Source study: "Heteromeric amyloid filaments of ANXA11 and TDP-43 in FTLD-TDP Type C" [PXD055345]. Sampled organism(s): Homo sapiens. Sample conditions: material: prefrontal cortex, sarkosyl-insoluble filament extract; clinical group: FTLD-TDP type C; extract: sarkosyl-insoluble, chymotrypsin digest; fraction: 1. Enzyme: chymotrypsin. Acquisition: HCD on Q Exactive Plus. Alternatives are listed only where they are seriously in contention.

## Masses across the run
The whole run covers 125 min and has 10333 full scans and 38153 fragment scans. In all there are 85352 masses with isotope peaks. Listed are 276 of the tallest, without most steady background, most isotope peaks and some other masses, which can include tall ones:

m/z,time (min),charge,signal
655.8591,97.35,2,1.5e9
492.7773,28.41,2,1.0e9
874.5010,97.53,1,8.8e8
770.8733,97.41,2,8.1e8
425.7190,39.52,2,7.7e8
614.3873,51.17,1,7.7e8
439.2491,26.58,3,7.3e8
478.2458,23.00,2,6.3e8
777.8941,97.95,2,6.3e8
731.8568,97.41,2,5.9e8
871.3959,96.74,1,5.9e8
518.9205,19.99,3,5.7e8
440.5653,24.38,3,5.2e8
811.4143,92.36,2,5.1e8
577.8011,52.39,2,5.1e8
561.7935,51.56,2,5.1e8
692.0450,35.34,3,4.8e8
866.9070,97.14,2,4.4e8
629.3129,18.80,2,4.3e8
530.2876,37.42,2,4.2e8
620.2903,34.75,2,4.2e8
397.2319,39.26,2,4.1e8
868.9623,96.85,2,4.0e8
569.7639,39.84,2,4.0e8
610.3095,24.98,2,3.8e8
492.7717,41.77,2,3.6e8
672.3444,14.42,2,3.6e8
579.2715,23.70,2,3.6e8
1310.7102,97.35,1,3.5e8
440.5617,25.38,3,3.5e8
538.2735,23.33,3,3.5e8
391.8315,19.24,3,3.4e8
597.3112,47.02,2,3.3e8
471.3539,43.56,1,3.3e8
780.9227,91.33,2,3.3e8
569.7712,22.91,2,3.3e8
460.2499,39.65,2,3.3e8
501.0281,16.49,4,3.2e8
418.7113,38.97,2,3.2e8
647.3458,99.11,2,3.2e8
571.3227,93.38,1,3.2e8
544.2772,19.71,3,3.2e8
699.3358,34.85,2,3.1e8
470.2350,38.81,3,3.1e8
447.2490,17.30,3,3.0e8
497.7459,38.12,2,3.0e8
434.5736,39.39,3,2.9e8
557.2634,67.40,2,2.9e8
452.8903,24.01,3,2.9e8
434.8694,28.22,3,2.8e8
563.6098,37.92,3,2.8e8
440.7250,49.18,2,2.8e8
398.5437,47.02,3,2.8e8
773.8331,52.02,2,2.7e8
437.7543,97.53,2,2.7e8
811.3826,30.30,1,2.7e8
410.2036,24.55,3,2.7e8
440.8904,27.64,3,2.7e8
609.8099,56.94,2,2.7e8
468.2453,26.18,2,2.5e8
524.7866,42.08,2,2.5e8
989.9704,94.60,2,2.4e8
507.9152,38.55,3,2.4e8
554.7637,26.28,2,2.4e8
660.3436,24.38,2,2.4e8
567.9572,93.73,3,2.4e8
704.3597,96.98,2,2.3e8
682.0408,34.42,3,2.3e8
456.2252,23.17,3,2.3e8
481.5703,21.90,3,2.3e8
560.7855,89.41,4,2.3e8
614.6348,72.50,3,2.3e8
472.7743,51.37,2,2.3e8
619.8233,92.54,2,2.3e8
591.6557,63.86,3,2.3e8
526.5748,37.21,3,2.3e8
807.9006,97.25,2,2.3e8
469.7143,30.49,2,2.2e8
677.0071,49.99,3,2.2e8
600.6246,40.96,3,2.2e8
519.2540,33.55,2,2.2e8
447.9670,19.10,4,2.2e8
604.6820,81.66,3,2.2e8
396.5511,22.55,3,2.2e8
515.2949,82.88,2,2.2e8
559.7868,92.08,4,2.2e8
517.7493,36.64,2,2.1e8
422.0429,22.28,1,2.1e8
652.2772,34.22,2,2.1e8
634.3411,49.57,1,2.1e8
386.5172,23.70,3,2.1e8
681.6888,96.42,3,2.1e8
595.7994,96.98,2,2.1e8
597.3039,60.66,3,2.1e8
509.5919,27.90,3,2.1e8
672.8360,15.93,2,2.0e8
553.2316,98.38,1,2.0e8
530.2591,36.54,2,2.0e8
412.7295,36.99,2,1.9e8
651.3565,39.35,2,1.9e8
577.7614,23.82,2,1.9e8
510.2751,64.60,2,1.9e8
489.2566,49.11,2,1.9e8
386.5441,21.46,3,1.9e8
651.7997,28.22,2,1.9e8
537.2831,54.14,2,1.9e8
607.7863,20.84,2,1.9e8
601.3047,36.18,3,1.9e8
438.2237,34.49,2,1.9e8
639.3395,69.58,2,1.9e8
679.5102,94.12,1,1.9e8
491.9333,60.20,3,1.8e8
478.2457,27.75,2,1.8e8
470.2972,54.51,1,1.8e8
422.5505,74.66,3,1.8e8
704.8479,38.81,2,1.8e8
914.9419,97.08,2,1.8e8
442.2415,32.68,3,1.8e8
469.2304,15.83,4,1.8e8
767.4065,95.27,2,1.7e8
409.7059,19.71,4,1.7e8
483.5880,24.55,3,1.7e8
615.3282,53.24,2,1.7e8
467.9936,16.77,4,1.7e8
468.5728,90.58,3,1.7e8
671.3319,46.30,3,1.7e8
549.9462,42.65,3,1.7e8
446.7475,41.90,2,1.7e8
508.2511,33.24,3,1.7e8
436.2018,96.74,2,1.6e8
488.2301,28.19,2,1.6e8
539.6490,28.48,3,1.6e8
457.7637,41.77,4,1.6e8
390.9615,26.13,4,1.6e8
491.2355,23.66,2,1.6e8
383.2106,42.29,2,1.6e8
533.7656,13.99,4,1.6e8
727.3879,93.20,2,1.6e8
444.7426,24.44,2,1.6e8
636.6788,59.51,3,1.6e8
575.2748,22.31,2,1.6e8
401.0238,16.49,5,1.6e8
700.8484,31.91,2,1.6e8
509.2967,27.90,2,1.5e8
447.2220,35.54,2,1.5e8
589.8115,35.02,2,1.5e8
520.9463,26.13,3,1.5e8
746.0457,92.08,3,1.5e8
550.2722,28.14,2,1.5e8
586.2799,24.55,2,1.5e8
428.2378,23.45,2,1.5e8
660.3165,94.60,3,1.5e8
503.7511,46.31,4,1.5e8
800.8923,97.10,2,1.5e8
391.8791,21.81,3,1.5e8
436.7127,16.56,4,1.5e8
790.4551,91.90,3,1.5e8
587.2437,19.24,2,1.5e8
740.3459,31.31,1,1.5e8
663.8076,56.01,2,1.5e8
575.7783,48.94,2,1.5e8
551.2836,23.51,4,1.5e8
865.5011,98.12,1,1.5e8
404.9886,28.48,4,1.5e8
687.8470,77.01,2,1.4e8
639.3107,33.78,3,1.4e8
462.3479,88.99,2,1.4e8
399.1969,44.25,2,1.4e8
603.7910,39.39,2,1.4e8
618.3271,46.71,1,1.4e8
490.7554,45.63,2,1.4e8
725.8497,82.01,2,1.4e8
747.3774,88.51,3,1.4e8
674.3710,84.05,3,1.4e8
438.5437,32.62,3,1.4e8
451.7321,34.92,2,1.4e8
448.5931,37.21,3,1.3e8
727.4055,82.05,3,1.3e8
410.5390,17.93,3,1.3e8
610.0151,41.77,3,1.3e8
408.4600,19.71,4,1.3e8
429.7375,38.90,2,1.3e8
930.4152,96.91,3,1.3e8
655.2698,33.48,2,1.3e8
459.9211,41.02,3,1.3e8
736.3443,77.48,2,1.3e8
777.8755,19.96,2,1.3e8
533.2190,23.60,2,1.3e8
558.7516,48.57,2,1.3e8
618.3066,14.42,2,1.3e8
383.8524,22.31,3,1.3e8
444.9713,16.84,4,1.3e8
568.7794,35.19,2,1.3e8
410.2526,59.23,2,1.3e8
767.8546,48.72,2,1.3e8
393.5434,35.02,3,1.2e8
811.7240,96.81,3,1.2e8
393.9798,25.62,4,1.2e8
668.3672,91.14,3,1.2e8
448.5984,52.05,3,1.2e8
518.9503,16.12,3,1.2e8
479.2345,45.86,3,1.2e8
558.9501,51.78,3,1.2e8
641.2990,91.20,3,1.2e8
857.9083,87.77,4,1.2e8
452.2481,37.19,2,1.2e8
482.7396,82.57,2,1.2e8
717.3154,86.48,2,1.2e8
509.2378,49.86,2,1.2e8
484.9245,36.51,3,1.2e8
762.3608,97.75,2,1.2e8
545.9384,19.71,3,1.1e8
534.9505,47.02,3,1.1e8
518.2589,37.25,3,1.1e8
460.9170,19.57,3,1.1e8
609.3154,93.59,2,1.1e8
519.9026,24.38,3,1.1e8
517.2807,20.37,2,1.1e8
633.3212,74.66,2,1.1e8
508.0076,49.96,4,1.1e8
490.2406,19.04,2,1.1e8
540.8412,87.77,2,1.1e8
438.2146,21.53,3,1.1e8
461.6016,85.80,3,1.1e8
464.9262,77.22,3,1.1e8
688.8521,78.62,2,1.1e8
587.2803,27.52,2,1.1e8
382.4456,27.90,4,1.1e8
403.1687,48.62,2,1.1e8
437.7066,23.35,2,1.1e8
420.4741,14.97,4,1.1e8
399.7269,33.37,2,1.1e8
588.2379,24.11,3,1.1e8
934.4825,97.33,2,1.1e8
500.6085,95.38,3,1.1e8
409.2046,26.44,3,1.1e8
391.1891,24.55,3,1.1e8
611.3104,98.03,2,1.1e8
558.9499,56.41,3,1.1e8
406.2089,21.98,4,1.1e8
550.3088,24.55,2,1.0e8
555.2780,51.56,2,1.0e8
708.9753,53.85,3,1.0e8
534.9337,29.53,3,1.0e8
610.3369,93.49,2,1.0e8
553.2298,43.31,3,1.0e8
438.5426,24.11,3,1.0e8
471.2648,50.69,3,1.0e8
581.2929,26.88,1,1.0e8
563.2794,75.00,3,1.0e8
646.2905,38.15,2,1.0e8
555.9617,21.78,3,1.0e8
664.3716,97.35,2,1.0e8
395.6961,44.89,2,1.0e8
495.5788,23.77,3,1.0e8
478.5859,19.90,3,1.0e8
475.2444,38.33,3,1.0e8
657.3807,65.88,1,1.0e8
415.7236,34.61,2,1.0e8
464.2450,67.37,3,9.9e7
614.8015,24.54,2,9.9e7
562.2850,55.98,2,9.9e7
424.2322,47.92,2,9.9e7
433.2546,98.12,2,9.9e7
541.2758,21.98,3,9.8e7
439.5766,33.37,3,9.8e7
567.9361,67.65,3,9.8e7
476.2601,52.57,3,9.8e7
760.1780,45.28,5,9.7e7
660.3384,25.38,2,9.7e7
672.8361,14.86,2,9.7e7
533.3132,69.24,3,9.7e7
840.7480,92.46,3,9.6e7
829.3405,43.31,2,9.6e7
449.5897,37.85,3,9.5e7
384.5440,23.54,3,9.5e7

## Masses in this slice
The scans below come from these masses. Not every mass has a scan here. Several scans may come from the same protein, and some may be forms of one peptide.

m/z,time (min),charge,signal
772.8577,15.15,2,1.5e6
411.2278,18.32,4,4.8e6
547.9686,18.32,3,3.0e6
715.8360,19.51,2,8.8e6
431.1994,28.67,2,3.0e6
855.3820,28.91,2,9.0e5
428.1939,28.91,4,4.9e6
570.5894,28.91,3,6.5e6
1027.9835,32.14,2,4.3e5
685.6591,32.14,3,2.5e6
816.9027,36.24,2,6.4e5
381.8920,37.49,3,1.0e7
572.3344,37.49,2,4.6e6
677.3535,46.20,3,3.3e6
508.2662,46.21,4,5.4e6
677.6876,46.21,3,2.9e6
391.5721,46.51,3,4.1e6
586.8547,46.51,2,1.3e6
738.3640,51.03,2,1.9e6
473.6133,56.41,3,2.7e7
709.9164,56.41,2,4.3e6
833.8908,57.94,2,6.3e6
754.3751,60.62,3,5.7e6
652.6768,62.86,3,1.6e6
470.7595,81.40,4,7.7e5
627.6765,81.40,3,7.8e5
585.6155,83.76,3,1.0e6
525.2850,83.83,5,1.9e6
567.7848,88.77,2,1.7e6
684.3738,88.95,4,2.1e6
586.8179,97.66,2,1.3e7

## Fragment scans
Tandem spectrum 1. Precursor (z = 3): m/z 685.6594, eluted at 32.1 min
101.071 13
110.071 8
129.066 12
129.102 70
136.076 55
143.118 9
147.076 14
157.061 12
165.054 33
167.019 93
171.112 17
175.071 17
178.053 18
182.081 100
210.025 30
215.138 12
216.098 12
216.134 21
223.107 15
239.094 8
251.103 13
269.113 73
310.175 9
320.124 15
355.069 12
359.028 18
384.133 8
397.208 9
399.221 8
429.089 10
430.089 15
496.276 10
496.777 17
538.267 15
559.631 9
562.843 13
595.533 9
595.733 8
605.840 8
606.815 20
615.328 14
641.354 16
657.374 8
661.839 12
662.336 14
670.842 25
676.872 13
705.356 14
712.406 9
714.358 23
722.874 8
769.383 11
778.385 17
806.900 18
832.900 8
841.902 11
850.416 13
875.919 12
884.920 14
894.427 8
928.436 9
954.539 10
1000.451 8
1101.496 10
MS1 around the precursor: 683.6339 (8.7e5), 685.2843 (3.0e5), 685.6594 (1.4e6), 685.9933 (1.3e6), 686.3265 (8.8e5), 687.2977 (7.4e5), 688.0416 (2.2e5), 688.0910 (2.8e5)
Peak annotations: {"101.071": "a(1)", "136.076": "imm(Y)", "143.118": "VA-28 internal", "147.076": "SS-28 internal", "157.061": "SS-18 internal", "171.112": "VA internal", "175.071": "SS internal", "182.081": "y(1)", "216.098": "QS internal", "251.103": "y(2)-18", "269.113": "y(2)", "606.815": "b(10)^2", "661.839": "b(11)-18^2", "662.336": "b(11)-17^2", "670.842": "b(11)^2", "705.356": "b(12)-18^2", "712.406": "b(6)", "714.358": "b(12)^2", "769.383": "b(13)-18^2", "778.385": "b(13)^2", "806.900": "b(14)^2", "841.902": "b(15)-17^2", "850.416": "b(15)^2", "884.920": "b(16)-18^2", "928.436": "b(17)-18^2", "954.539": "b(8)"}
ID: QRKVAELEEEQSQGSSSY
Certainty: confident
Next best: none close
Protein: Microtubule-associated protein 1A (MAP1A, P78559)

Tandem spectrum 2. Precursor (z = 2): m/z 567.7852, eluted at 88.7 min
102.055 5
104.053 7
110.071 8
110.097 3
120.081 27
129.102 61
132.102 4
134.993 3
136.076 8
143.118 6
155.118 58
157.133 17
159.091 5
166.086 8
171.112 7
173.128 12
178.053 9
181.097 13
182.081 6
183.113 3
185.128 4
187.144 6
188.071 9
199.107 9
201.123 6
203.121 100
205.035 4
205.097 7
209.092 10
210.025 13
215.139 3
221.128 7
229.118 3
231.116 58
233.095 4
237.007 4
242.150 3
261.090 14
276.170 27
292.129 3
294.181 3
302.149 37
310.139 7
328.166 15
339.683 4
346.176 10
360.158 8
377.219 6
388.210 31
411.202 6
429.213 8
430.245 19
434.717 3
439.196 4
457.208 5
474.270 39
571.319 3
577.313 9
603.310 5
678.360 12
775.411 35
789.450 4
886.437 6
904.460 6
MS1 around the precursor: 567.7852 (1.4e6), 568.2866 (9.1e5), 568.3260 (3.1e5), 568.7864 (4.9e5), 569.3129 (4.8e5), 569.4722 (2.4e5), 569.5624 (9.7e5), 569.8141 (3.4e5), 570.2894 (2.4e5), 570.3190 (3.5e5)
Peak annotations: {"102.055": "imm(E)", "104.053": "imm(M)", "120.081": "imm(F)", "159.091": "imm(W)", "171.112": "PT-28 internal", "181.097": "PT-18 internal", "199.107": "PT internal", "203.121": "a(2)", "205.097": "y(1)", "231.116": "b(2)", "233.095": "ME-28 internal", "261.090": "ME internal", "276.170": "FK internal", "302.149": "y(2)", "328.166": "PTF-18 internal", "339.683": "y(5)^2", "346.176": "PTF internal", "360.158": "b(3)", "377.219": "TFK internal", "388.210": "y(6)^2", "429.213": "a(4)", "430.245": "y(3)", "439.196": "b(4)-18", "457.208": "b(4)", "474.270": "PTFK internal", "571.319": "PTFKP internal", "577.313": "y(4)", "678.360": "y(5)", "775.411": "y(6)", "886.437": "y(7)-18", "904.460": "y(7)"}
ID: VMEPTFKPW
Certainty: confident
Next best: none close
Protein: Presequence protease, mitochondrial (PITRM1, Q5JRX3)

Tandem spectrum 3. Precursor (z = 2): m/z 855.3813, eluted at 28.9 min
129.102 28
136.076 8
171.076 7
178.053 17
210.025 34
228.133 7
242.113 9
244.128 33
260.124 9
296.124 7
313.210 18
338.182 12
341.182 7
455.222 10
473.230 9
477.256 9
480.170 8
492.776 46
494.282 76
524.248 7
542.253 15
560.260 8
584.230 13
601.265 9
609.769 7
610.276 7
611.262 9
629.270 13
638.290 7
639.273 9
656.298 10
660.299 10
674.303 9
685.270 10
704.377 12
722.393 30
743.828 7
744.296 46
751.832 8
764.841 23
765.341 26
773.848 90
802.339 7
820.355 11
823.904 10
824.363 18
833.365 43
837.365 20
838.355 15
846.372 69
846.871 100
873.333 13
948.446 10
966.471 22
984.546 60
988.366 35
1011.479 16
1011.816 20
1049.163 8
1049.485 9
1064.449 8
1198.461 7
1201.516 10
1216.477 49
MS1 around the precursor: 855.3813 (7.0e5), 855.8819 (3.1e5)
Peak annotations: {"136.076": "imm(Y)", "171.076": "b(2)-18", "242.113": "b(3)-18", "260.124": "b(3)", "313.210": "RR internal", "338.182": "y(2)", "477.256": "y(3)-17", "494.282": "y(3)", "601.265": "y(9)-17^2", "611.262": "b(6)-18", "629.270": "b(6)", "660.299": "y(10)^2", "704.377": "y(5)-18", "722.393": "y(5)", "744.296": "b(7)", "764.841": "b(13)^2", "765.341": "b(13)^2 M+1", "846.372": "precursor-18^2", "846.871": "precursor-17^2", "873.333": "b(8)", "948.446": "y(7)-18", "988.366": "b(9)", "1198.461": "b(11)-18", "1201.516": "y(9)-17", "1216.477": "b(11)"}
ID: TSAMTHDEDLDRRY
Certainty: confident
Next best: none close
Protein: Coiled-coil domain-containing protein 93 (CCDC93, Q567U6)

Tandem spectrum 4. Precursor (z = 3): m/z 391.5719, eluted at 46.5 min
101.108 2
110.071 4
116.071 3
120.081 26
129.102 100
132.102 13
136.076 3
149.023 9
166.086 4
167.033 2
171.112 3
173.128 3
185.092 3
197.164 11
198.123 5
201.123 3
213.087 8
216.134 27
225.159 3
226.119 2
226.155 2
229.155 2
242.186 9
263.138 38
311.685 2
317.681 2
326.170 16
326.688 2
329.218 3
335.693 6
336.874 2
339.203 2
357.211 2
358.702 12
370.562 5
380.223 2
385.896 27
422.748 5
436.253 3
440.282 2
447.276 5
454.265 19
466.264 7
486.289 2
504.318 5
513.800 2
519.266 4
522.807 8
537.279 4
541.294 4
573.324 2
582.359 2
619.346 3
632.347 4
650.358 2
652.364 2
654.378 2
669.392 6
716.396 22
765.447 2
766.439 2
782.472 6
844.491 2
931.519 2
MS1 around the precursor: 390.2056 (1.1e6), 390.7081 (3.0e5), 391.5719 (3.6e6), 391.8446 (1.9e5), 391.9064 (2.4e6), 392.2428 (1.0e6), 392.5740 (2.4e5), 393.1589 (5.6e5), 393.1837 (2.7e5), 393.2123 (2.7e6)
Peak annotations: {"101.108": "a(1)", "120.081": "imm(F)", "166.086": "y(1)", "173.128": "IS-28 internal", "185.092": "PD-28 internal", "198.123": "SK-18 internal", "201.123": "IS internal", "213.087": "PD internal", "216.134": "SK internal", "225.159": "b(2)-17", "226.155": "KP internal", "242.186": "b(2)", "263.138": "y(2)", "326.170": "PDL internal", "326.688": "b(6)-17^2", "329.218": "b(3)", "357.211": "DLK internal", "358.702": "y(6)^2", "385.896": "precursor-17^3", "422.748": "y(7)^2", "440.282": "b(4)-17", "447.276": "b(8)-17^2", "454.265": "KPDL internal", "466.264": "y(8)^2", "504.318": "y(4)", "513.800": "y(9)-18^2", "522.807": "y(9)^2", "619.346": "y(5)", "652.364": "b(6)-17", "669.392": "b(6)", "716.396": "y(6)", "765.447": "b(7)-17", "782.472": "b(7)", "844.491": "y(7)", "931.519": "y(8)"}
ID: KISKPDLKPF
Certainty: confident
Next best: none close
Protein: Microtubule-associated protein 1A (MAP1A, P78559)

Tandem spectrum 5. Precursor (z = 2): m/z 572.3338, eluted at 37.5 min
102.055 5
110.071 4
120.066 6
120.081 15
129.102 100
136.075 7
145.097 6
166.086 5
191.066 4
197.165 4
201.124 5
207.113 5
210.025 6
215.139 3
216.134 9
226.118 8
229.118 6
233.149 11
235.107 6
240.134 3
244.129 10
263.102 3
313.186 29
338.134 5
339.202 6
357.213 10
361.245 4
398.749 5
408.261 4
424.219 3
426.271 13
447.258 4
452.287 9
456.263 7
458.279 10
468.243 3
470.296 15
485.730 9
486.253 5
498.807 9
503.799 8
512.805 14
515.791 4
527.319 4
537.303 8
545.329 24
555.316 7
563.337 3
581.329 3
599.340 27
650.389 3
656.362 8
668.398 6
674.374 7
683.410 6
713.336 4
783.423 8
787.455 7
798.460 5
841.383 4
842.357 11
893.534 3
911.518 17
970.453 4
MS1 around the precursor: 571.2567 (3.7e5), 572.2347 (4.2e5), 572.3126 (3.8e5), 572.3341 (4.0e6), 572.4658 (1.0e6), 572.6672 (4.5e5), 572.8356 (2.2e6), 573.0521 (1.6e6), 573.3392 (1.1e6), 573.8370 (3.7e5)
Peak annotations: {"102.055": "y(1)-18", "120.066": "y(1)", "201.124": "a(2)", "215.139": "y(2)-18", "216.134": "SK internal", "229.118": "b(2)", "233.149": "y(2)", "244.129": "DK internal", "313.186": "PSK internal", "339.202": "b(3)-18", "357.213": "b(3)", "361.245": "y(3)", "426.271": "PSKI internal", "447.258": "b(8)-18^2", "452.287": "b(4)-18", "456.263": "b(8)^2", "458.279": "y(8)^2", "470.296": "b(4)", "486.253": "DKLE internal", "503.799": "b(9)-18^2", "512.805": "b(9)^2", "515.791": "y(9)^2", "527.319": "y(5)-18", "545.329": "y(5)", "581.329": "b(5)-18", "599.340": "b(5)", "656.362": "y(6)-18", "674.374": "y(6)", "783.423": "b(7)", "787.455": "y(7)", "911.518": "b(8)"}
ID: LDKLEPSKIT
Certainty: confident
Next best: none close
Protein: ATP synthase F(1) complex subunit alpha, mitochondrial (ATP5F1A, P25705)

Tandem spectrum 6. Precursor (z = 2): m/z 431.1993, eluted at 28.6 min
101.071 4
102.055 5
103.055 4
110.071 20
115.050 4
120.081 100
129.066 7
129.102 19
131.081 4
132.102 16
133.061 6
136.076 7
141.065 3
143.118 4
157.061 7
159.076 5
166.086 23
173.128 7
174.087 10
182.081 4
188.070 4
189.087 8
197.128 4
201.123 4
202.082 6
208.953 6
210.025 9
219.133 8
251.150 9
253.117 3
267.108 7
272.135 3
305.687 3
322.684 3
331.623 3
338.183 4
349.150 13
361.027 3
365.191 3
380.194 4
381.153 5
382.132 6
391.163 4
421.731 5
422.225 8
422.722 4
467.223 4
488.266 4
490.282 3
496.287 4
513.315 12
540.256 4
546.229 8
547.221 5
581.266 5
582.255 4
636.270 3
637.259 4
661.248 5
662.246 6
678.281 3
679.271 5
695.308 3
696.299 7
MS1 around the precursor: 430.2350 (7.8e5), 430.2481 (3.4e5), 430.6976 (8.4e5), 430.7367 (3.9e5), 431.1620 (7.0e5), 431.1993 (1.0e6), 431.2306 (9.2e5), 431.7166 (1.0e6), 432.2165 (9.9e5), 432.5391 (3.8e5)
Peak annotations: {"102.055": "imm(E)", "110.071": "imm(H)", "120.081": "imm(F)", "166.086": "y(1)", "174.087": "a(2)", "202.082": "b(2)", "338.183": "SIH internal", "380.194": "IHE internal", "381.153": "HEN internal", "391.163": "y(3)-18", "467.223": "SIHE internal", "546.229": "y(4)", "581.266": "b(5)", "678.281": "b(6)-17", "695.308": "b(6)"}
ID: NSIHENF at M+1
Certainty: possible
Next best: none close
Protein: Coiled-coil domain-containing protein 93 (CCDC93, Q567U6), if the peptide is right

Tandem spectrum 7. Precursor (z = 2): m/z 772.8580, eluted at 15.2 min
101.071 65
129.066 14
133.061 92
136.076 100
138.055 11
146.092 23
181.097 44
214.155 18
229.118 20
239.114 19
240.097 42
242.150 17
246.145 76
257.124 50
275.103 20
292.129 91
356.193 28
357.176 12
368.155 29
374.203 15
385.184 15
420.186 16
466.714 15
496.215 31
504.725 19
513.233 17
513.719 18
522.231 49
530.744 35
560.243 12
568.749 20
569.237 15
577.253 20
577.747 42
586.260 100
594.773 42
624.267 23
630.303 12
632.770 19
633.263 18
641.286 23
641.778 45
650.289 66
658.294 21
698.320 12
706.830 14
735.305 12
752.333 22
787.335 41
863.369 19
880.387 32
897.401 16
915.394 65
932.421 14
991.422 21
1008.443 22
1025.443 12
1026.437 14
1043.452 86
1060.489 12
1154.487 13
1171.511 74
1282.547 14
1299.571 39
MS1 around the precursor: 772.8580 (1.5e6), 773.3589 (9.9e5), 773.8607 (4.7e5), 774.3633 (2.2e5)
Peak annotations: {"101.071": "imm(Q)", "133.061": "y(1)", "136.076": "imm(Y)", "214.155": "QL-28 internal", "229.118": "y(2)-17", "239.114": "TH internal", "242.150": "QL internal", "246.145": "y(2)", "257.124": "QQ internal", "275.103": "b(2)-17", "292.129": "b(2)", "356.193": "y(3)-18", "357.176": "y(3)-17", "368.155": "THE internal", "374.203": "y(3)", "385.184": "QQQ internal", "420.186": "b(3)", "496.215": "QTHE internal", "513.719": "b(8)-17^2", "522.231": "b(8)^2", "577.253": "b(9)-18^2", "577.747": "b(9)-17^2", "586.260": "b(9)^2", "630.303": "a(5)", "641.286": "b(10)-18^2", "641.778": "b(10)-17^2", "650.289": "b(10)^2", "658.294": "b(5)", "698.320": "b(11)-17^2", "706.830": "b(11)^2", "787.335": "b(6)", "915.394": "b(7)", "1025.443": "b(8)-18", "1043.452": "b(8)", "1154.487": "b(9)-17", "1171.511": "b(9)", "1282.547": "b(10)-17", "1299.571": "b(10)"}
ID: YQQTHEQQQQLN
Certainty: confident
Next best: none close
Protein: Microtubule-associated protein 1A (MAP1A, P78559)

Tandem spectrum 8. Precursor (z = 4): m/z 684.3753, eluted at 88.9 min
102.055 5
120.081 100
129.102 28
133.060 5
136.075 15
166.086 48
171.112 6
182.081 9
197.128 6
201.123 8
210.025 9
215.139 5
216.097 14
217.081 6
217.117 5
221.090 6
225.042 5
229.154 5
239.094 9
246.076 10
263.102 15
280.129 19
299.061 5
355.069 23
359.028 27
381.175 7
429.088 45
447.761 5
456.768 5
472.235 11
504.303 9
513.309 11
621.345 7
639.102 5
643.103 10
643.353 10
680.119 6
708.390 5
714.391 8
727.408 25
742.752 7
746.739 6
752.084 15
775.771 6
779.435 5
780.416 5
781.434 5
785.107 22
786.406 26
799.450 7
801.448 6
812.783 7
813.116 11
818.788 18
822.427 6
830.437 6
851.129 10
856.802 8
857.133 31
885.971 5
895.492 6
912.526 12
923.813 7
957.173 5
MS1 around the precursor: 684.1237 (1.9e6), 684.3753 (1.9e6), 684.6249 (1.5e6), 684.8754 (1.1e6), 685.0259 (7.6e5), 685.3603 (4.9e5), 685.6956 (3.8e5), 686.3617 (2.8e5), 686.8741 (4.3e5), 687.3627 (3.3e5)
Peak annotations: {"102.055": "imm(E)", "120.081": "imm(F)", "166.086": "y(1)", "171.112": "b(2)", "197.128": "TI-18 internal", "201.123": "IS internal", "215.139": "TI internal", "216.097": "QS internal", "217.081": "SE internal", "263.102": "y(2)-17", "280.129": "y(2)", "381.175": "y(3)", "447.761": "b(9)-18^2", "456.768": "b(9)^2", "504.303": "b(10)-18^2", "513.309": "b(10)^2", "621.345": "b(12)^2", "714.391": "b(20)^3", "727.408": "b(7)", "752.084": "b(21)^3", "785.107": "b(22)^3", "786.406": "b(15)^2", "818.788": "b(23)^3", "856.802": "b(24)^3", "857.133": "b(24)^3 M+1", "885.971": "b(17)^2", "895.492": "b(9)-17", "912.526": "b(9)"}
ID: LGTIRADGKISEQSDAKLKEIVTNF at M+1
Certainty: confident
Next best: none close
Protein: ATP synthase F(1) complex subunit alpha, mitochondrial (ATP5F1A, P25705)

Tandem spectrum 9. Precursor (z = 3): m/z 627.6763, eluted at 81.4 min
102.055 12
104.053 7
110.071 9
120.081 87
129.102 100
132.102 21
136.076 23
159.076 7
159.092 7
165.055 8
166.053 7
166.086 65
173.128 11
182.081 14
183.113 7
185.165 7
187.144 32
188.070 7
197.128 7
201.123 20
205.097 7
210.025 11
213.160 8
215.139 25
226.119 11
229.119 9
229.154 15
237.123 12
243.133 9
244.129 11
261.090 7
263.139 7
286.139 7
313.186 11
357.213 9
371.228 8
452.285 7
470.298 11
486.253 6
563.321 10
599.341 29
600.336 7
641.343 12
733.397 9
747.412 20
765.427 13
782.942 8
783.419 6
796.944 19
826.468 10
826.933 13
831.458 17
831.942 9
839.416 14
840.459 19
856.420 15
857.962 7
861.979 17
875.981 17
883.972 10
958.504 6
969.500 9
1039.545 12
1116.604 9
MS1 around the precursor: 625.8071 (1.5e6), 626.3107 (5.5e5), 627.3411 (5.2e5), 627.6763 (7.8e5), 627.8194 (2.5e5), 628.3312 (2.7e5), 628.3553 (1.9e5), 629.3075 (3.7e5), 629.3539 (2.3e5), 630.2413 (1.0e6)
Peak annotations: {"102.055": "imm(E)", "120.081": "imm(F)", "166.086": "y(1)", "201.123": "a(2)", "229.119": "b(2)", "237.123": "y(2)", "313.186": "PSK internal", "357.213": "b(3)", "371.228": "KLE internal", "452.285": "b(4)-18", "470.298": "b(4)", "486.253": "DKLE internal", "563.321": "b(10)^2", "599.341": "b(5)", "641.343": "y(11)^2", "765.427": "b(13)^2", "783.419": "b(7)", "826.468": "y(14)^2", "856.420": "y(7)", "857.962": "b(15)^2", "883.972": "y(15)^2", "969.500": "y(8)"}
ID: LDKLEPSKITKFENAF at M+1
Certainty: confident
Next best: none close
Protein: ATP synthase F(1) complex subunit alpha, mitochondrial (ATP5F1A, P25705)

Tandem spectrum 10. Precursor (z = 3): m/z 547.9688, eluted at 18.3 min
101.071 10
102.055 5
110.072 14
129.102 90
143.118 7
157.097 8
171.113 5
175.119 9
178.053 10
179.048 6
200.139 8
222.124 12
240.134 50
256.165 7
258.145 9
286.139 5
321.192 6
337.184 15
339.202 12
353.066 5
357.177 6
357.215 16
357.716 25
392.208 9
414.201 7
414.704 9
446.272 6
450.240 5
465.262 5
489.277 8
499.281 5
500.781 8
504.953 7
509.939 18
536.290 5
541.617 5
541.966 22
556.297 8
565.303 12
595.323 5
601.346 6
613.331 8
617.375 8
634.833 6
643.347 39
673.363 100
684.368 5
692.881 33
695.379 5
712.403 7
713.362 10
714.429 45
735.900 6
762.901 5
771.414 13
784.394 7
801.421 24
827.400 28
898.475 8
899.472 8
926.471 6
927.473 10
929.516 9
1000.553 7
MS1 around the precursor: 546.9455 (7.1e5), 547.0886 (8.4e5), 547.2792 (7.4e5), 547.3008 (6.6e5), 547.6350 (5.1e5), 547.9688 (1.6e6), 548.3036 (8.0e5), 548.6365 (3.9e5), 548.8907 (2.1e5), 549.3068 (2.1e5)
Peak annotations: {"101.071": "imm(Q)", "102.055": "imm(E)", "143.118": "a(2)", "171.113": "b(2)", "357.177": "b(6)^2", "357.716": "y(6)^2", "414.201": "b(7)^2", "414.704": "b(7)^2 M+1", "489.277": "y(4)", "541.617": "precursor-17^3", "617.375": "y(5)", "713.362": "b(6)", "714.429": "y(6)", "827.400": "b(7)", "898.475": "a(8)", "899.472": "a(8) M+1", "926.471": "b(8)", "927.473": "b(8) M+1"}
ID: VAQREENVPKNRSL at M+2
Certainty: probable
Next best: none close
Protein: Receptor-type tyrosine-protein phosphatase N2 (PTPRN2, Q92932)

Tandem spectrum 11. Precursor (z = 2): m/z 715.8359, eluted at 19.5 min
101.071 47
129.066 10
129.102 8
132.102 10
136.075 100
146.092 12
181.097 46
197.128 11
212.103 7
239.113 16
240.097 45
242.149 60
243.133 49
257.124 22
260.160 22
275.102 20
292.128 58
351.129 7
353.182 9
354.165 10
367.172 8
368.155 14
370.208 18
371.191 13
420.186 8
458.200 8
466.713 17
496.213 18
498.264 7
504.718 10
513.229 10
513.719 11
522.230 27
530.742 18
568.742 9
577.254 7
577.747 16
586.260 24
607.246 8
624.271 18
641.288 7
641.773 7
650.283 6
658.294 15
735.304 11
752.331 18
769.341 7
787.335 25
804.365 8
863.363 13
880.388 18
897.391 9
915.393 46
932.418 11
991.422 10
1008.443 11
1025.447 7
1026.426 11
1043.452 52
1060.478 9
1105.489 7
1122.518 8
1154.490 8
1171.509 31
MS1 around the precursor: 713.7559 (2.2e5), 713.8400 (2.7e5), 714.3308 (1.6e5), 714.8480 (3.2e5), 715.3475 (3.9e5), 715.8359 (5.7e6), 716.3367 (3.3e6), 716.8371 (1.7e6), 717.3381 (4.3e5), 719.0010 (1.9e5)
Relative to scan 7, this peptide measures about 114.04 Da lighter. Recurring here: scan 7's b(5), b(6), b(7), b(8), b(8)^2, b(9), b(9)^2 and b(10)^2. Shifted by that mass: that scan's y(2) to 132.102 (y(1) here), y(3) to 260.160 (y(2) here).
Peak annotations: {"101.071": "imm(Q)", "132.102": "y(1)", "136.075": "imm(Y)", "239.113": "TH internal", "242.149": "y(2)-18", "243.133": "y(2)-17", "257.124": "QQ internal", "260.160": "y(2)", "275.102": "b(2)-17", "292.128": "b(2)", "367.172": "QTH internal", "368.155": "THE internal", "370.208": "y(3)-18", "371.191": "y(3)-17", "420.186": "b(3)", "458.200": "b(7)^2", "496.213": "QTHE internal", "498.264": "y(4)-18", "513.229": "b(8)-18^2", "513.719": "b(8)-17^2", "522.230": "b(8)^2", "577.254": "b(9)-18^2", "577.747": "b(9)-17^2", "586.260": "b(9)^2", "641.288": "b(10)-18^2", "641.773": "b(10)-17^2", "650.283": "b(10)^2", "658.294": "b(5)", "787.335": "b(6)", "897.391": "b(7)-18", "915.393": "b(7)", "1025.447": "b(8)-18", "1026.426": "b(8)-17", "1043.452": "b(8)", "1122.518": "y(9)-17", "1154.490": "b(9)-17", "1171.509": "b(9)"}
ID: YQQTHEQQQQL
Certainty: confident
Next best: none close
Protein: Microtubule-associated protein 1A (MAP1A, P78559)

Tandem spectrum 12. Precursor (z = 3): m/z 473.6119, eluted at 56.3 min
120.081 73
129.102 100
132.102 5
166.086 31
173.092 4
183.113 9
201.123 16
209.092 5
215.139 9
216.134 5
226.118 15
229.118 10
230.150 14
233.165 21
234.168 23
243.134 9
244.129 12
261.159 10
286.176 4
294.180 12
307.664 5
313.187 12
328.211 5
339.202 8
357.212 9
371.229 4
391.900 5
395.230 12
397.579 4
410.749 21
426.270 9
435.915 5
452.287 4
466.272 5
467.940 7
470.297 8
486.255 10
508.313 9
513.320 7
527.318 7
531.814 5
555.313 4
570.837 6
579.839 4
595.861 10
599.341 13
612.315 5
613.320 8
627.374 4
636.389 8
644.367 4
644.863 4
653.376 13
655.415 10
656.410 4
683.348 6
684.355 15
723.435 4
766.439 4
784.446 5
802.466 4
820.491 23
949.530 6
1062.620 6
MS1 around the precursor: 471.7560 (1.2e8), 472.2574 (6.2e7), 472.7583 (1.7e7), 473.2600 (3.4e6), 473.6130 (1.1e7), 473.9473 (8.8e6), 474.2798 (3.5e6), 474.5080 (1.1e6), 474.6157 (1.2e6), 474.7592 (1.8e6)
Against scan 5, the neutral mass is about 275.16 Da heavier. Shared peaks include scan 5's b(2), b(3), b(4) and b(5). Shifted by that mass: scan 5's y(1) to 395.230 (y(3) here), y(2) to 508.313 (y(4) here), y(5) to 820.491 (y(7) here), y(6) to 949.530 (y(8) here), y(7) to 1062.620 (y(9) here).
Peak annotations: {"120.081": "imm(F)", "166.086": "y(1)", "201.123": "a(2)", "215.139": "IT internal", "216.134": "SK internal", "229.118": "b(2)", "230.150": "TK internal", "243.134": "LE internal", "244.129": "DK internal", "294.180": "y(2)", "313.187": "PSK internal", "339.202": "b(3)-18", "357.212": "b(3)", "371.229": "KLE internal", "395.230": "y(3)", "397.579": "y(10)^3", "410.749": "y(7)^2", "426.270": "PSKI internal", "435.915": "y(11)^3", "452.287": "b(4)-18", "467.940": "precursor-17^3", "470.297": "b(4)", "486.255": "DKLE internal", "508.313": "y(4)", "527.318": "PSKIT internal", "531.814": "y(9)^2", "595.861": "y(10)^2", "599.341": "b(5)", "627.374": "b(11)^2", "644.367": "y(11)-18^2", "644.863": "y(11)-17^2", "653.376": "y(11)^2", "655.415": "PSKITK internal", "723.435": "y(6)", "820.491": "y(7)", "949.530": "y(8)", "1062.620": "y(9)"}
ID: LDKLEPSKITKF
Certainty: confident
Next best: none close
Protein: ATP synthase F(1) complex subunit alpha, mitochondrial (ATP5F1A, P25705)

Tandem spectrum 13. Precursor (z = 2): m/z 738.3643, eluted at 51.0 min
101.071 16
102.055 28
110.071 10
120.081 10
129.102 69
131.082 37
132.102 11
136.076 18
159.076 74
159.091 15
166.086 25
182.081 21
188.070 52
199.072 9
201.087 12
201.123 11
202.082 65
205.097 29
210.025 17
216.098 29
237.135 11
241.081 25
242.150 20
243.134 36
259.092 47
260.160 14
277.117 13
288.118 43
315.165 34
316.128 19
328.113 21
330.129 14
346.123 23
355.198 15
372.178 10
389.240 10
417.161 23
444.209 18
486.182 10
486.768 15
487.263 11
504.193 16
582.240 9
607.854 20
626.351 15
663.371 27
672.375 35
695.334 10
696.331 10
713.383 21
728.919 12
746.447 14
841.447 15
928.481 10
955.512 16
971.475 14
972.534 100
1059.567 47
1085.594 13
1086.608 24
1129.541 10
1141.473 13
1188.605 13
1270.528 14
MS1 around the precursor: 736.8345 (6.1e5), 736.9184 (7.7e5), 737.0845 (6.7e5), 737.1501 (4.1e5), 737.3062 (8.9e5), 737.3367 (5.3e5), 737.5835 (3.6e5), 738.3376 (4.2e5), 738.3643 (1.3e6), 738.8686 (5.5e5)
Peak annotations: {"101.071": "imm(Q)", "102.055": "imm(E)", "131.082": "a(2)", "132.102": "y(1)", "159.076": "b(2)", "242.150": "y(2)-18", "243.134": "y(2)-17", "260.160": "y(2)", "288.118": "b(3)", "328.113": "EES-18 internal", "330.129": "AEE internal", "346.123": "EES internal", "355.198": "PEK internal", "417.161": "b(4)", "486.182": "b(5)-18", "486.768": "y(9)^2", "504.193": "b(5)", "626.351": "PEKLGT internal", "746.447": "y(7)", "955.512": "y(9)-17", "971.475": "b(9)", "972.534": "y(9)", "1059.567": "y(10)", "1129.541": "b(11)", "1188.605": "y(11)"}
ID: SAEESPEKLGTSQL
Certainty: confident
Next best: none close
Protein: Coiled-coil domain-containing protein 93 (CCDC93, Q567U6)

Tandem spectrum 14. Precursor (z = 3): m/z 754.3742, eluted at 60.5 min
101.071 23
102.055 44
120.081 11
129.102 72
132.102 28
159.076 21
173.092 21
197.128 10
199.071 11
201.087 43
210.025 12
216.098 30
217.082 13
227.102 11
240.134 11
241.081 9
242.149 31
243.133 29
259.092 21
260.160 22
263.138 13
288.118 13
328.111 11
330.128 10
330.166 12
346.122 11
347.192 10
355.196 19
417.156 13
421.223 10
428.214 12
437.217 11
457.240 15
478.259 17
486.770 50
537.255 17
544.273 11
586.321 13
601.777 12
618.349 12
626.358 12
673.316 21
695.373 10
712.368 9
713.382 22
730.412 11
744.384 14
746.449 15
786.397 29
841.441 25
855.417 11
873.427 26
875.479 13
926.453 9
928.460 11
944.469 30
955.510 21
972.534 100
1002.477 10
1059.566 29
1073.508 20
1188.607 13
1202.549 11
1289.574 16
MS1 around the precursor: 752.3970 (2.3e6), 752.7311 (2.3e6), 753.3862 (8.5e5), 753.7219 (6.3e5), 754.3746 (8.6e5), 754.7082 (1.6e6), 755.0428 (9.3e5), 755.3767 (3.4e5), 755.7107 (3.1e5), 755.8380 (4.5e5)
Relative to scan 13, this peptide measures about 785.39 Da heavier. The peaks in common include scan 13's y(1), y(2), y(9), y(9)^2, y(10) and y(11). Moved by the same mass: scan 13's b(2) to 944.469 (b(9) here), b(3) to 1073.508 (b(10) here), b(4) to 1202.549 (b(11) here), b(5) to 1289.574 (b(12) here).
Peak annotations: {"101.071": "imm(Q)", "102.055": "imm(E)", "132.102": "y(1)", "159.076": "SA internal", "173.092": "a(2)", "199.071": "SE-18 internal", "201.087": "b(2)", "216.098": "QS internal", "217.082": "SE internal", "227.102": "PE internal", "241.081": "EE-18 internal", "242.149": "y(2)-18", "243.133": "y(2)-17", "259.092": "EE internal", "260.160": "y(2)", "288.118": "SAE internal", "328.111": "EES-18 internal", "330.128": "AEE internal", "330.166": "y(3)-17", "346.122": "EES internal", "347.192": "y(3)", "355.196": "PEK internal", "428.214": "b(8)-18^2", "437.217": "b(8)^2", "457.240": "b(4)", "478.259": "y(9)-17^2", "486.770": "y(9)^2", "537.255": "b(10)^2", "544.273": "b(5)", "601.777": "b(11)^2", "618.349": "y(6)", "673.316": "b(6)", "786.397": "b(7)", "855.417": "b(8)-18", "873.427": "b(8)", "875.479": "y(8)", "926.453": "b(9)-18", "944.469": "b(9)", "955.510": "y(9)-17", "972.534": "y(9)", "1059.566": "y(10)", "1073.508": "b(10)", "1188.607": "y(11)", "1202.549": "b(11)", "1289.574": "b(12)"}
ID: AEKQSELSAEESPEKLGTSQL
Certainty: confident
Next best: none close
Protein: Coiled-coil domain-containing protein 93 (CCDC93, Q567U6)

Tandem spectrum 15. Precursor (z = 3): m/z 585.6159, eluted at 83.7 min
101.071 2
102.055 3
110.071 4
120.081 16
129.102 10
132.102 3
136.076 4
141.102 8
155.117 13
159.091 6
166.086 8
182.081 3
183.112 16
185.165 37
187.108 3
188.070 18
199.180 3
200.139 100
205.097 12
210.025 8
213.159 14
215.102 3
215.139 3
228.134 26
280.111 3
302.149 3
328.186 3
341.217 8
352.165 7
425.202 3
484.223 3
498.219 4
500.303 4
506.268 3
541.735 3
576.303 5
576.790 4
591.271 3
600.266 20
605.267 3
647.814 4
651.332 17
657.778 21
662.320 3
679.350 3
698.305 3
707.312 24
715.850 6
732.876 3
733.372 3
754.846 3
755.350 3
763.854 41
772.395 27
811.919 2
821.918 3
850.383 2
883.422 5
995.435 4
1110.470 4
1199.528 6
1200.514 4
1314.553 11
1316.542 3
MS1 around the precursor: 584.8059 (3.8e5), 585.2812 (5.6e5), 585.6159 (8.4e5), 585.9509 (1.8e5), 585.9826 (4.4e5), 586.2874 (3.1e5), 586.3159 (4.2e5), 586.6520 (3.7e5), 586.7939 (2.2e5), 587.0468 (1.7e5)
Peak annotations: {"120.081": "imm(F)", "159.091": "imm(W)", "185.165": "LV-28 internal", "187.108": "VD-28 internal", "200.139": "a(2)", "205.097": "y(1)", "213.159": "LV internal", "215.102": "VD internal", "228.134": "b(2)", "328.186": "LVD internal", "341.217": "b(3)", "352.165": "y(2)", "600.266": "y(10)^2", "657.778": "y(11)^2", "698.305": "y(12)-18^2", "707.312": "y(12)^2", "754.846": "y(13)-18^2", "755.350": "y(13)-18^2 M+1", "763.854": "y(13)^2", "883.422": "y(6)", "1199.528": "y(10)", "1314.553": "y(11)"}
ID: NILVDGGSDRKSC(cam)FW at M+1
Certainty: confident
Next best: none close
Protein: Microtubule-associated protein 1A (MAP1A, P78559)

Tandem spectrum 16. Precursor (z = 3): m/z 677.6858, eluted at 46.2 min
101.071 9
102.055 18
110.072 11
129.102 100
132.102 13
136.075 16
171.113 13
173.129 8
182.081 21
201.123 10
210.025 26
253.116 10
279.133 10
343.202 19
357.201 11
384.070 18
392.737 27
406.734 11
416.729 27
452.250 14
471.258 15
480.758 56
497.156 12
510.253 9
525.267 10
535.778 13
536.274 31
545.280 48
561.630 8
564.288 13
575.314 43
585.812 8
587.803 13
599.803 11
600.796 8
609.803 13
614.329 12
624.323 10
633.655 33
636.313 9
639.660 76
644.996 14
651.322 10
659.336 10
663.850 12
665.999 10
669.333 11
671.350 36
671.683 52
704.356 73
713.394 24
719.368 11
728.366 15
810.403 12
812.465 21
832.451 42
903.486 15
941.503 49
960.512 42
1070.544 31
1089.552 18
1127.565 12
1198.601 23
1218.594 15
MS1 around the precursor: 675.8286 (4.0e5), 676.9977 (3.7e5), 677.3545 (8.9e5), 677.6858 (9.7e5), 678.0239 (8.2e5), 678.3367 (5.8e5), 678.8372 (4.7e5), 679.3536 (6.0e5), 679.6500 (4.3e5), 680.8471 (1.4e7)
Peak annotations: {"102.055": "imm(E)", "132.102": "y(1)", "357.201": "b(6)^2", "406.734": "b(7)^2", "416.729": "y(7)^2", "452.250": "y(8)^2", "471.258": "b(8)^2", "480.758": "y(9)^2", "535.778": "b(9)^2", "536.274": "y(10)-18^2", "545.280": "y(10)^2", "564.288": "b(10)^2", "575.314": "y(5)", "599.803": "b(11)^2", "600.796": "y(11)-18^2", "609.803": "y(11)^2", "614.329": "b(5)", "659.336": "y(12)^2", "663.850": "b(12)^2", "671.350": "precursor-18^3", "671.683": "precursor-17^3", "704.356": "y(6)", "713.394": "b(6)", "719.368": "b(13)-18^2", "728.366": "b(13)^2", "812.465": "b(7)", "832.451": "y(7)", "903.486": "y(8)", "941.503": "b(8)", "960.512": "y(9)", "1070.544": "b(9)", "1089.552": "y(10)", "1127.565": "b(10)", "1198.601": "b(11)", "1218.594": "y(11)"}
ID: AKREEVVEEGAKEARSEL at M+1
Certainty: confident
Next best: none close
Protein: Microtubule-associated protein 1A (MAP1A, P78559)

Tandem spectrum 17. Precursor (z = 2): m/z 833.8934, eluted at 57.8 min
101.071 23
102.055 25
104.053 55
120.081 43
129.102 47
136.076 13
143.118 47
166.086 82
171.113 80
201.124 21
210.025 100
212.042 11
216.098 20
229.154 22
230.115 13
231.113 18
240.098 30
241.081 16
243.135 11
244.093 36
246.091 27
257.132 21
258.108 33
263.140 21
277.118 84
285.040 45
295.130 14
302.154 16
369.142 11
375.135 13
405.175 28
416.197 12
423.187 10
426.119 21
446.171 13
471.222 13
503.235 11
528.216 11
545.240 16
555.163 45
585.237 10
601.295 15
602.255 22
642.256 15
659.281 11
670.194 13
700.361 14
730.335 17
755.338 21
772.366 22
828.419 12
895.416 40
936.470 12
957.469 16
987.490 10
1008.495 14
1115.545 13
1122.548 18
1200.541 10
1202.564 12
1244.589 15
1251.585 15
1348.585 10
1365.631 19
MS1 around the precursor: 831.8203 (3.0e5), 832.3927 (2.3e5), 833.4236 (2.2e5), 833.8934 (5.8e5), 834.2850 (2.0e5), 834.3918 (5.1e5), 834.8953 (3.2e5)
Peak annotations: {"101.071": "imm(Q)", "102.055": "imm(E)", "104.053": "imm(M)", "120.081": "imm(F)", "143.118": "a(2)", "166.086": "y(1)", "171.113": "b(2)", "216.098": "SQ internal", "230.115": "QE-28 internal", "240.098": "QE-18 internal", "244.093": "NE internal", "246.091": "MN internal", "258.108": "QE internal", "277.118": "y(2)-18", "295.130": "y(2)", "302.154": "b(3)", "375.135": "MNE internal", "405.175": "y(3)-18", "416.197": "b(4)", "423.187": "y(3)", "446.171": "AMNE internal", "471.222": "NENL internal", "528.216": "b(5)-17", "545.240": "b(5)", "642.256": "b(6)-17", "659.281": "b(6)", "755.338": "b(7)-17", "772.366": "b(7)", "895.416": "y(7)", "987.490": "b(9)", "1008.495": "y(8)", "1115.545": "b(10)", "1122.548": "y(9)", "1244.589": "b(11)", "1251.585": "y(10)", "1365.631": "y(11)"}
ID: VAMNENLKSQEQEF
Certainty: confident
Next best: none close
Protein: Coiled-coil domain-containing protein 93 (CCDC93, Q567U6)

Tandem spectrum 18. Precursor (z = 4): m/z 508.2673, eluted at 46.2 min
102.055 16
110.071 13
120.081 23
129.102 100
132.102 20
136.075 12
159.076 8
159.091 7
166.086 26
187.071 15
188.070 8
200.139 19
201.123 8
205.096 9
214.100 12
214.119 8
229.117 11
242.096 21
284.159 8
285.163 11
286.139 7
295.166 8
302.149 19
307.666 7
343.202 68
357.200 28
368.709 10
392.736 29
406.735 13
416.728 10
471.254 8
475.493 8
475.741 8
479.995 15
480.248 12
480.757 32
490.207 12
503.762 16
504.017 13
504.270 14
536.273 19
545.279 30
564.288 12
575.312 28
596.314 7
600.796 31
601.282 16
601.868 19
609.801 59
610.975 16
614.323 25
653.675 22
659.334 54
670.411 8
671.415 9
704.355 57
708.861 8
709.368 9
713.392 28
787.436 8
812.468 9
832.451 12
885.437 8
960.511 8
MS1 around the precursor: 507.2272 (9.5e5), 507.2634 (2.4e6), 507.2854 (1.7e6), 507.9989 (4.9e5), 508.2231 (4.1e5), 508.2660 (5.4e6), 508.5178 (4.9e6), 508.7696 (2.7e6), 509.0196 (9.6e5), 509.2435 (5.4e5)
Peak annotations: {"102.055": "imm(E)", "132.102": "y(1)", "159.076": "EG-28 internal", "187.071": "EG internal", "200.139": "b(2)", "201.123": "EV-28 internal", "229.117": "EV internal", "307.666": "b(5)^2", "357.200": "b(6)^2", "406.735": "b(7)^2", "416.728": "y(7)^2", "471.254": "b(8)^2", "480.757": "y(9)^2", "503.762": "precursor-18^4", "504.017": "precursor-18^4 M+1", "504.270": "precursor-18^4 M+2", "536.273": "y(10)-18^2", "545.279": "y(10)^2", "564.288": "b(10)^2", "575.312": "y(5)", "596.314": "b(5)-18", "600.796": "y(11)-18^2", "601.282": "y(11)-17^2", "609.801": "y(11)^2", "610.975": "y(16)^3", "614.323": "b(5)", "653.675": "y(17)^3", "659.334": "y(12)^2", "704.355": "y(6)", "708.861": "y(13)^2", "709.368": "y(13)^2 M+1", "713.392": "b(6)", "812.468": "b(7)", "832.451": "y(7)", "960.511": "y(9)"}
ID: AKREEVVEEGAKEARSEL
Certainty: confident
Next best: none close
Protein: Microtubule-associated protein 1A (MAP1A, P78559)

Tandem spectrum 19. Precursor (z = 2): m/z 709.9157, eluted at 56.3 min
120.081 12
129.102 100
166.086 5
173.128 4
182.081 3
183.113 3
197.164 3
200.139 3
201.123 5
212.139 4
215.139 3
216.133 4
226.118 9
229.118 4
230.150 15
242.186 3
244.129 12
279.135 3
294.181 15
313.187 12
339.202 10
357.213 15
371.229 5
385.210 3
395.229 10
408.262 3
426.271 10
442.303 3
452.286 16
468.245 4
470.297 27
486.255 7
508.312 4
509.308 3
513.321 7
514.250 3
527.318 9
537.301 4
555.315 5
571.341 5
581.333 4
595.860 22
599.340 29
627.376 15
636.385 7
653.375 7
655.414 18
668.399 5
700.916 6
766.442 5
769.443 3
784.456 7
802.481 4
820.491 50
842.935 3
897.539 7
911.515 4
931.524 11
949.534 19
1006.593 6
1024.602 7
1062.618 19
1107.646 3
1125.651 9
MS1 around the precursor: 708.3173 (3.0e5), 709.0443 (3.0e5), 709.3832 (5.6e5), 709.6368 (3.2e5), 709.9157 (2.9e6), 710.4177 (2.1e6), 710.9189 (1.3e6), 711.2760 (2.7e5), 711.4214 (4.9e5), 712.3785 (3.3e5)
The same neutral mass as scan 12, in a different charge state and at about the same time. The peaks in common include scan 12's y(2), y(3), y(4), y(7), y(8), y(9), y(10)^2 and y(11)^2.
Peak annotations: {"120.081": "imm(F)", "166.086": "y(1)", "201.123": "a(2)", "212.139": "TK-18 internal", "215.139": "IT internal", "216.133": "SK internal", "229.118": "b(2)", "230.150": "TK internal", "242.186": "KL internal", "244.129": "DK internal", "294.181": "y(2)", "313.187": "PSK internal", "339.202": "b(3)-18", "357.213": "b(3)", "371.229": "KLE internal", "395.229": "y(3)", "426.271": "PSKI internal", "442.303": "a(4)", "452.286": "b(4)-18", "470.297": "b(4)", "486.255": "DKLE internal", "508.312": "y(4)", "527.318": "PSKIT internal", "571.341": "a(5)", "581.333": "b(5)-18", "595.860": "y(10)^2", "599.340": "b(5)", "627.376": "b(11)^2", "653.375": "y(11)^2", "655.414": "PSKITK internal", "700.916": "precursor-18^2", "802.481": "y(7)-18", "820.491": "y(7)", "911.515": "b(8)", "931.524": "y(8)-18", "949.534": "y(8)", "1006.593": "b(9)-18", "1024.602": "b(9)", "1062.618": "y(9)", "1107.646": "b(10)-18", "1125.651": "b(10)"}
ID: LDKLEPSKITKF
Certainty: confident
Next best: none close
Protein: ATP synthase F(1) complex subunit alpha, mitochondrial (ATP5F1A, P25705)

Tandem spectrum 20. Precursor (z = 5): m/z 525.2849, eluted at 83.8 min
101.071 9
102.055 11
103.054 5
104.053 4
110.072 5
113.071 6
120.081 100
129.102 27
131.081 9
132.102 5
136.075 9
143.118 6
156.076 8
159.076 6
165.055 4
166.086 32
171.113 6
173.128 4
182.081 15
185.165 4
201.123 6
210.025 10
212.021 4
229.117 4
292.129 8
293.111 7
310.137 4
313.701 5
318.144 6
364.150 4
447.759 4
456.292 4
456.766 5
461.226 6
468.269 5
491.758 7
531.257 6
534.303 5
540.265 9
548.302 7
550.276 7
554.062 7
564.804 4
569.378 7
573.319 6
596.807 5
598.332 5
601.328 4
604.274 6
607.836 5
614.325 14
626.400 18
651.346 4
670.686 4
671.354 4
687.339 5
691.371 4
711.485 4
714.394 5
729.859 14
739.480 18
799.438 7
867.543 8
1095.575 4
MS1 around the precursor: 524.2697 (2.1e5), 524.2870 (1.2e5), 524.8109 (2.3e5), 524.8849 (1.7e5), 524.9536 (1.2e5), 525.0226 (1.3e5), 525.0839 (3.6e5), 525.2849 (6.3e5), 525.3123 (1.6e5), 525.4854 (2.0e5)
Peak annotations: {"101.071": "imm(Q)", "102.055": "imm(E)", "120.081": "imm(F)", "131.081": "a(2)", "159.076": "b(2)", "166.086": "y(1)", "364.150": "y(3)-17", "447.759": "b(9)-18^2", "456.766": "b(9)^2", "564.804": "b(11)^2", "614.325": "b(6)", "671.354": "b(7)", "714.394": "b(20)^3", "729.859": "b(14)^2", "799.438": "b(8)"}
ID: GTIRADGKISEQSDAKLKEIVTNF at M+2
Certainty: probable
Next best: none close
Protein: ATP synthase F(1) complex subunit alpha, mitochondrial (ATP5F1A, P25705)

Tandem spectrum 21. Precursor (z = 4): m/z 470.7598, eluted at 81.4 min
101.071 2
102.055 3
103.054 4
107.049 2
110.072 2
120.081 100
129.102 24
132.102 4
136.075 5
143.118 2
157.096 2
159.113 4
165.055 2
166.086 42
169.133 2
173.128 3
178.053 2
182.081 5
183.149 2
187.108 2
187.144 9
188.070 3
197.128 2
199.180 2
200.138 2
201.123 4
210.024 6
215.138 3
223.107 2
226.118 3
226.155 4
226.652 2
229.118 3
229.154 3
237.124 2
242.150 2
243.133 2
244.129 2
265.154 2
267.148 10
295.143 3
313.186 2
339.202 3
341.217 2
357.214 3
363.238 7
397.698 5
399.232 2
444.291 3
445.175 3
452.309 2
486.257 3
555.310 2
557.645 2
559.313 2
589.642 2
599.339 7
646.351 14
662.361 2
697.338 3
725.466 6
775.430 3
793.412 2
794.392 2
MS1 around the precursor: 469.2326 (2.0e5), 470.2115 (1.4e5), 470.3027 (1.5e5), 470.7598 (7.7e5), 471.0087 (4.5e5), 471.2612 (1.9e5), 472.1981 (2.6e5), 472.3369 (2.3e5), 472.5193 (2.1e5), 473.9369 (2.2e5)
Relative to scan 19, the neutral mass is about 461.19 Da heavier. Shared peaks include scan 19's b(2), b(3), b(5) and y(1).
Peak annotations: {"102.055": "imm(E)", "120.081": "imm(F)", "166.086": "y(1)", "187.144": "IT-28 internal", "197.128": "IT-18 internal", "201.123": "a(2)", "215.138": "IT internal", "229.118": "b(2)", "237.124": "y(2)", "243.133": "LE internal", "244.129": "DK internal", "313.186": "PSK internal", "339.202": "b(3)-18", "357.214": "b(3)", "486.257": "DKLE internal", "589.642": "y(15)^3", "599.339": "b(5)"}
ID: LDKLEPSKITKFENAF
Certainty: probable
Next best: none close
Protein: ATP synthase F(1) complex subunit alpha, mitochondrial (ATP5F1A, P25705)

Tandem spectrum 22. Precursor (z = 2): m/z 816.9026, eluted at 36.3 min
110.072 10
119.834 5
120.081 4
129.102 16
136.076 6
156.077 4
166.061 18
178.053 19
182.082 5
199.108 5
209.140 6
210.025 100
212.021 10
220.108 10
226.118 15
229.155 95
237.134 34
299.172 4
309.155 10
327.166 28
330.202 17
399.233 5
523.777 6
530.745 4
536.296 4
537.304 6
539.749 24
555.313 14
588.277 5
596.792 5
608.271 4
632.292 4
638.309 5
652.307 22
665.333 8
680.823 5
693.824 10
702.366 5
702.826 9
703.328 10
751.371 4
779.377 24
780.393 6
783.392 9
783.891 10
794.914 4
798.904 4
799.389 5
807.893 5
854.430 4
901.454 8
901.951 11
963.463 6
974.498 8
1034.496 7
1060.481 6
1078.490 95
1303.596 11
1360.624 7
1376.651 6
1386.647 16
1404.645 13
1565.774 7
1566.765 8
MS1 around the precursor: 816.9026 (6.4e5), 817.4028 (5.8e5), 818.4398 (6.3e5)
Peak annotations: {"110.072": "imm(H)", "199.108": "TP internal", "226.118": "PQ internal", "229.155": "y(2)", "309.155": "PQT-18 internal", "327.166": "PQT internal", "330.202": "y(3)", "399.233": "b(3)", "530.745": "b(9)-18^2", "536.296": "b(4)", "537.304": "y(5)-18", "539.749": "b(9)^2", "555.313": "y(5)", "588.277": "b(10)^2", "652.307": "b(11)^2", "665.333": "b(5)", "693.824": "b(12)-18^2", "702.826": "b(12)^2", "703.328": "b(12)^2 M+1", "779.377": "b(6)", "807.893": "precursor-18^2", "854.430": "y(8)", "963.463": "b(8)", "1060.481": "b(9)-18", "1078.490": "b(9)", "1303.596": "b(11)", "1376.651": "a(12)", "1386.647": "b(12)-18", "1404.645": "b(12)"}
ID: RLEHENPSDPQTPL
Certainty: confident
Next best: none close
Protein: Presequence protease, mitochondrial (PITRM1, Q5JRX3)

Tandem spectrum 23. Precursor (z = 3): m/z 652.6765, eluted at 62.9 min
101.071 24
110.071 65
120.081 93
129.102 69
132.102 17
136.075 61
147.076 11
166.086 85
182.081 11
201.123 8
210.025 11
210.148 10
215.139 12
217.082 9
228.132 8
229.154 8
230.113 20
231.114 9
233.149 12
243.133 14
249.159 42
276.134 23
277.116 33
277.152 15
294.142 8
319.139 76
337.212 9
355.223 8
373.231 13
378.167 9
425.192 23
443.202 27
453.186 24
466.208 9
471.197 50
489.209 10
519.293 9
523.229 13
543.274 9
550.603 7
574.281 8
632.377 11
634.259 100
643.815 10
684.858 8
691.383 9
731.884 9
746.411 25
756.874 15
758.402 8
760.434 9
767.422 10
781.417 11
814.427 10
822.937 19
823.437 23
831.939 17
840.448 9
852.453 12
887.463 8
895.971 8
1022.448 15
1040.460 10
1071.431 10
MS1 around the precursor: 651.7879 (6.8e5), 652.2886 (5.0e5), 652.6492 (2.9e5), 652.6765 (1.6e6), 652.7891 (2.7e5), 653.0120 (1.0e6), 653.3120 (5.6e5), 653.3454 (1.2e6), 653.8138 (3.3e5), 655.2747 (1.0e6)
Peak annotations: {"101.071": "imm(Q)", "120.081": "imm(F)", "136.075": "imm(Y)", "166.086": "y(1)", "249.159": "a(2)", "276.134": "y(2)-18", "277.116": "y(2)-17", "277.152": "b(2)", "294.142": "y(2)", "378.167": "y(3)-17", "519.293": "b(4)", "632.377": "b(5)", "731.884": "b(12)^2", "760.434": "b(6)", "781.417": "b(13)^2", "822.937": "b(14)-18^2", "823.437": "b(14)-17^2", "831.939": "b(14)^2", "840.448": "y(14)^2", "852.453": "y(7)", "887.463": "b(15)-17^2", "895.971": "b(15)^2"}
ID: YLKNLQTNETRTVTQF
Certainty: confident
Next best: none close
Protein: Receptor-type tyrosine-protein phosphatase N2 (PTPRN2, Q92932)

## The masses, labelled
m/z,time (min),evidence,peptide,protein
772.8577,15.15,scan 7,YQQTHEQQQQLN,MAP1A
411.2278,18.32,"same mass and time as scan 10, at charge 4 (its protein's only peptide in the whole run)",VAQREENVPKNRSL at M+2,PTPRN2 (rests on one peptide)
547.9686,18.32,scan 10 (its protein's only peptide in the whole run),VAQREENVPKNRSL at M+2,PTPRN2 (rests on one peptide)
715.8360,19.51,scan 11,YQQTHEQQQQL,MAP1A
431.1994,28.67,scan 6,NSIHENF at M+1 (uncertain),"CCDC93, if the peptide is right"
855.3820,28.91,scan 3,TSAMTHDEDLDRRY,CCDC93
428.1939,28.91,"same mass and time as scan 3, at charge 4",TSAMTHDEDLDRRY,CCDC93
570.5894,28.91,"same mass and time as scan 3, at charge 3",TSAMTHDEDLDRRY,CCDC93
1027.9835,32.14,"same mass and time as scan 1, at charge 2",QRKVAELEEEQSQGSSSY,MAP1A
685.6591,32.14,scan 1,QRKVAELEEEQSQGSSSY,MAP1A
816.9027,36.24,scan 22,RLEHENPSDPQTPL,PITRM1
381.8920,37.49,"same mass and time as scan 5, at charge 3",LDKLEPSKIT,ATP5F1A
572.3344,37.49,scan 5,LDKLEPSKIT,ATP5F1A
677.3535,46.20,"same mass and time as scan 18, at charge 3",AKREEVVEEGAKEARSEL,MAP1A
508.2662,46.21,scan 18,AKREEVVEEGAKEARSEL,MAP1A
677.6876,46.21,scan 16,AKREEVVEEGAKEARSEL at M+1,MAP1A
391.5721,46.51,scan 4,KISKPDLKPF,MAP1A
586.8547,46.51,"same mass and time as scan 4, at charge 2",KISKPDLKPF,MAP1A
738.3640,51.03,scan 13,SAEESPEKLGTSQL,CCDC93
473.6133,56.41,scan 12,LDKLEPSKITKF,ATP5F1A
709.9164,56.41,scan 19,LDKLEPSKITKF,ATP5F1A
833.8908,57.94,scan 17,VAMNENLKSQEQEF,CCDC93
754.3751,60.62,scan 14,AEKQSELSAEESPEKLGTSQL,CCDC93
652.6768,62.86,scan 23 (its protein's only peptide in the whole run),YLKNLQTNETRTVTQF,PTPRN2 (rests on one peptide)
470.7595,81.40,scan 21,LDKLEPSKITKFENAF,ATP5F1A
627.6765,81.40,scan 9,LDKLEPSKITKFENAF at M+1,ATP5F1A
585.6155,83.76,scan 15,NILVDGGSDRKSC(cam)FW at M+1,MAP1A
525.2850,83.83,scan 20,GTIRADGKISEQSDAKLKEIVTNF at M+2,ATP5F1A
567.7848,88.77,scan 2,VMEPTFKPW,PITRM1
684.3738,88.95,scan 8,LGTIRADGKISEQSDAKLKEIVTNF at M+1,ATP5F1A
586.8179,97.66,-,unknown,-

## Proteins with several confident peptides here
- Scans 1, 4, 7, 11, 15, 16 and 18: 6 peptides of Microtubule-associated protein 1A (MAP1A, P78559). These scans cover residues 59-73, 103-120, 335-352, 458-467 and 2768-2779 of its 2803 residues.
- Scans 2 and 22: 2 peptides of Presequence protease, mitochondrial (PITRM1, Q5JRX3). These scans cover residues 183-196 and 843-851 of its 1037 residues.
- Scans 3, 13, 14 and 17: 4 peptides of Coiled-coil domain-containing protein 93 (CCDC93, Q567U6). These scans cover residues 294-314, 390-403 and 444-457 of its 631 residues. Scan 6 may belong here too.
- Scans 5, 8, 9, 12, 19, 20 and 21: 5 peptides of ATP synthase F(1) complex subunit alpha, mitochondrial (ATP5F1A, P25705). These scans cover residues 496-511 and 523-547 of its 553 residues.
- Scans 10 and 23: 2 peptides of Receptor-type tyrosine-protein phosphatase N2 (PTPRN2, Q92932). These scans cover residues 764-777 and 891-906 of its 1015 residues.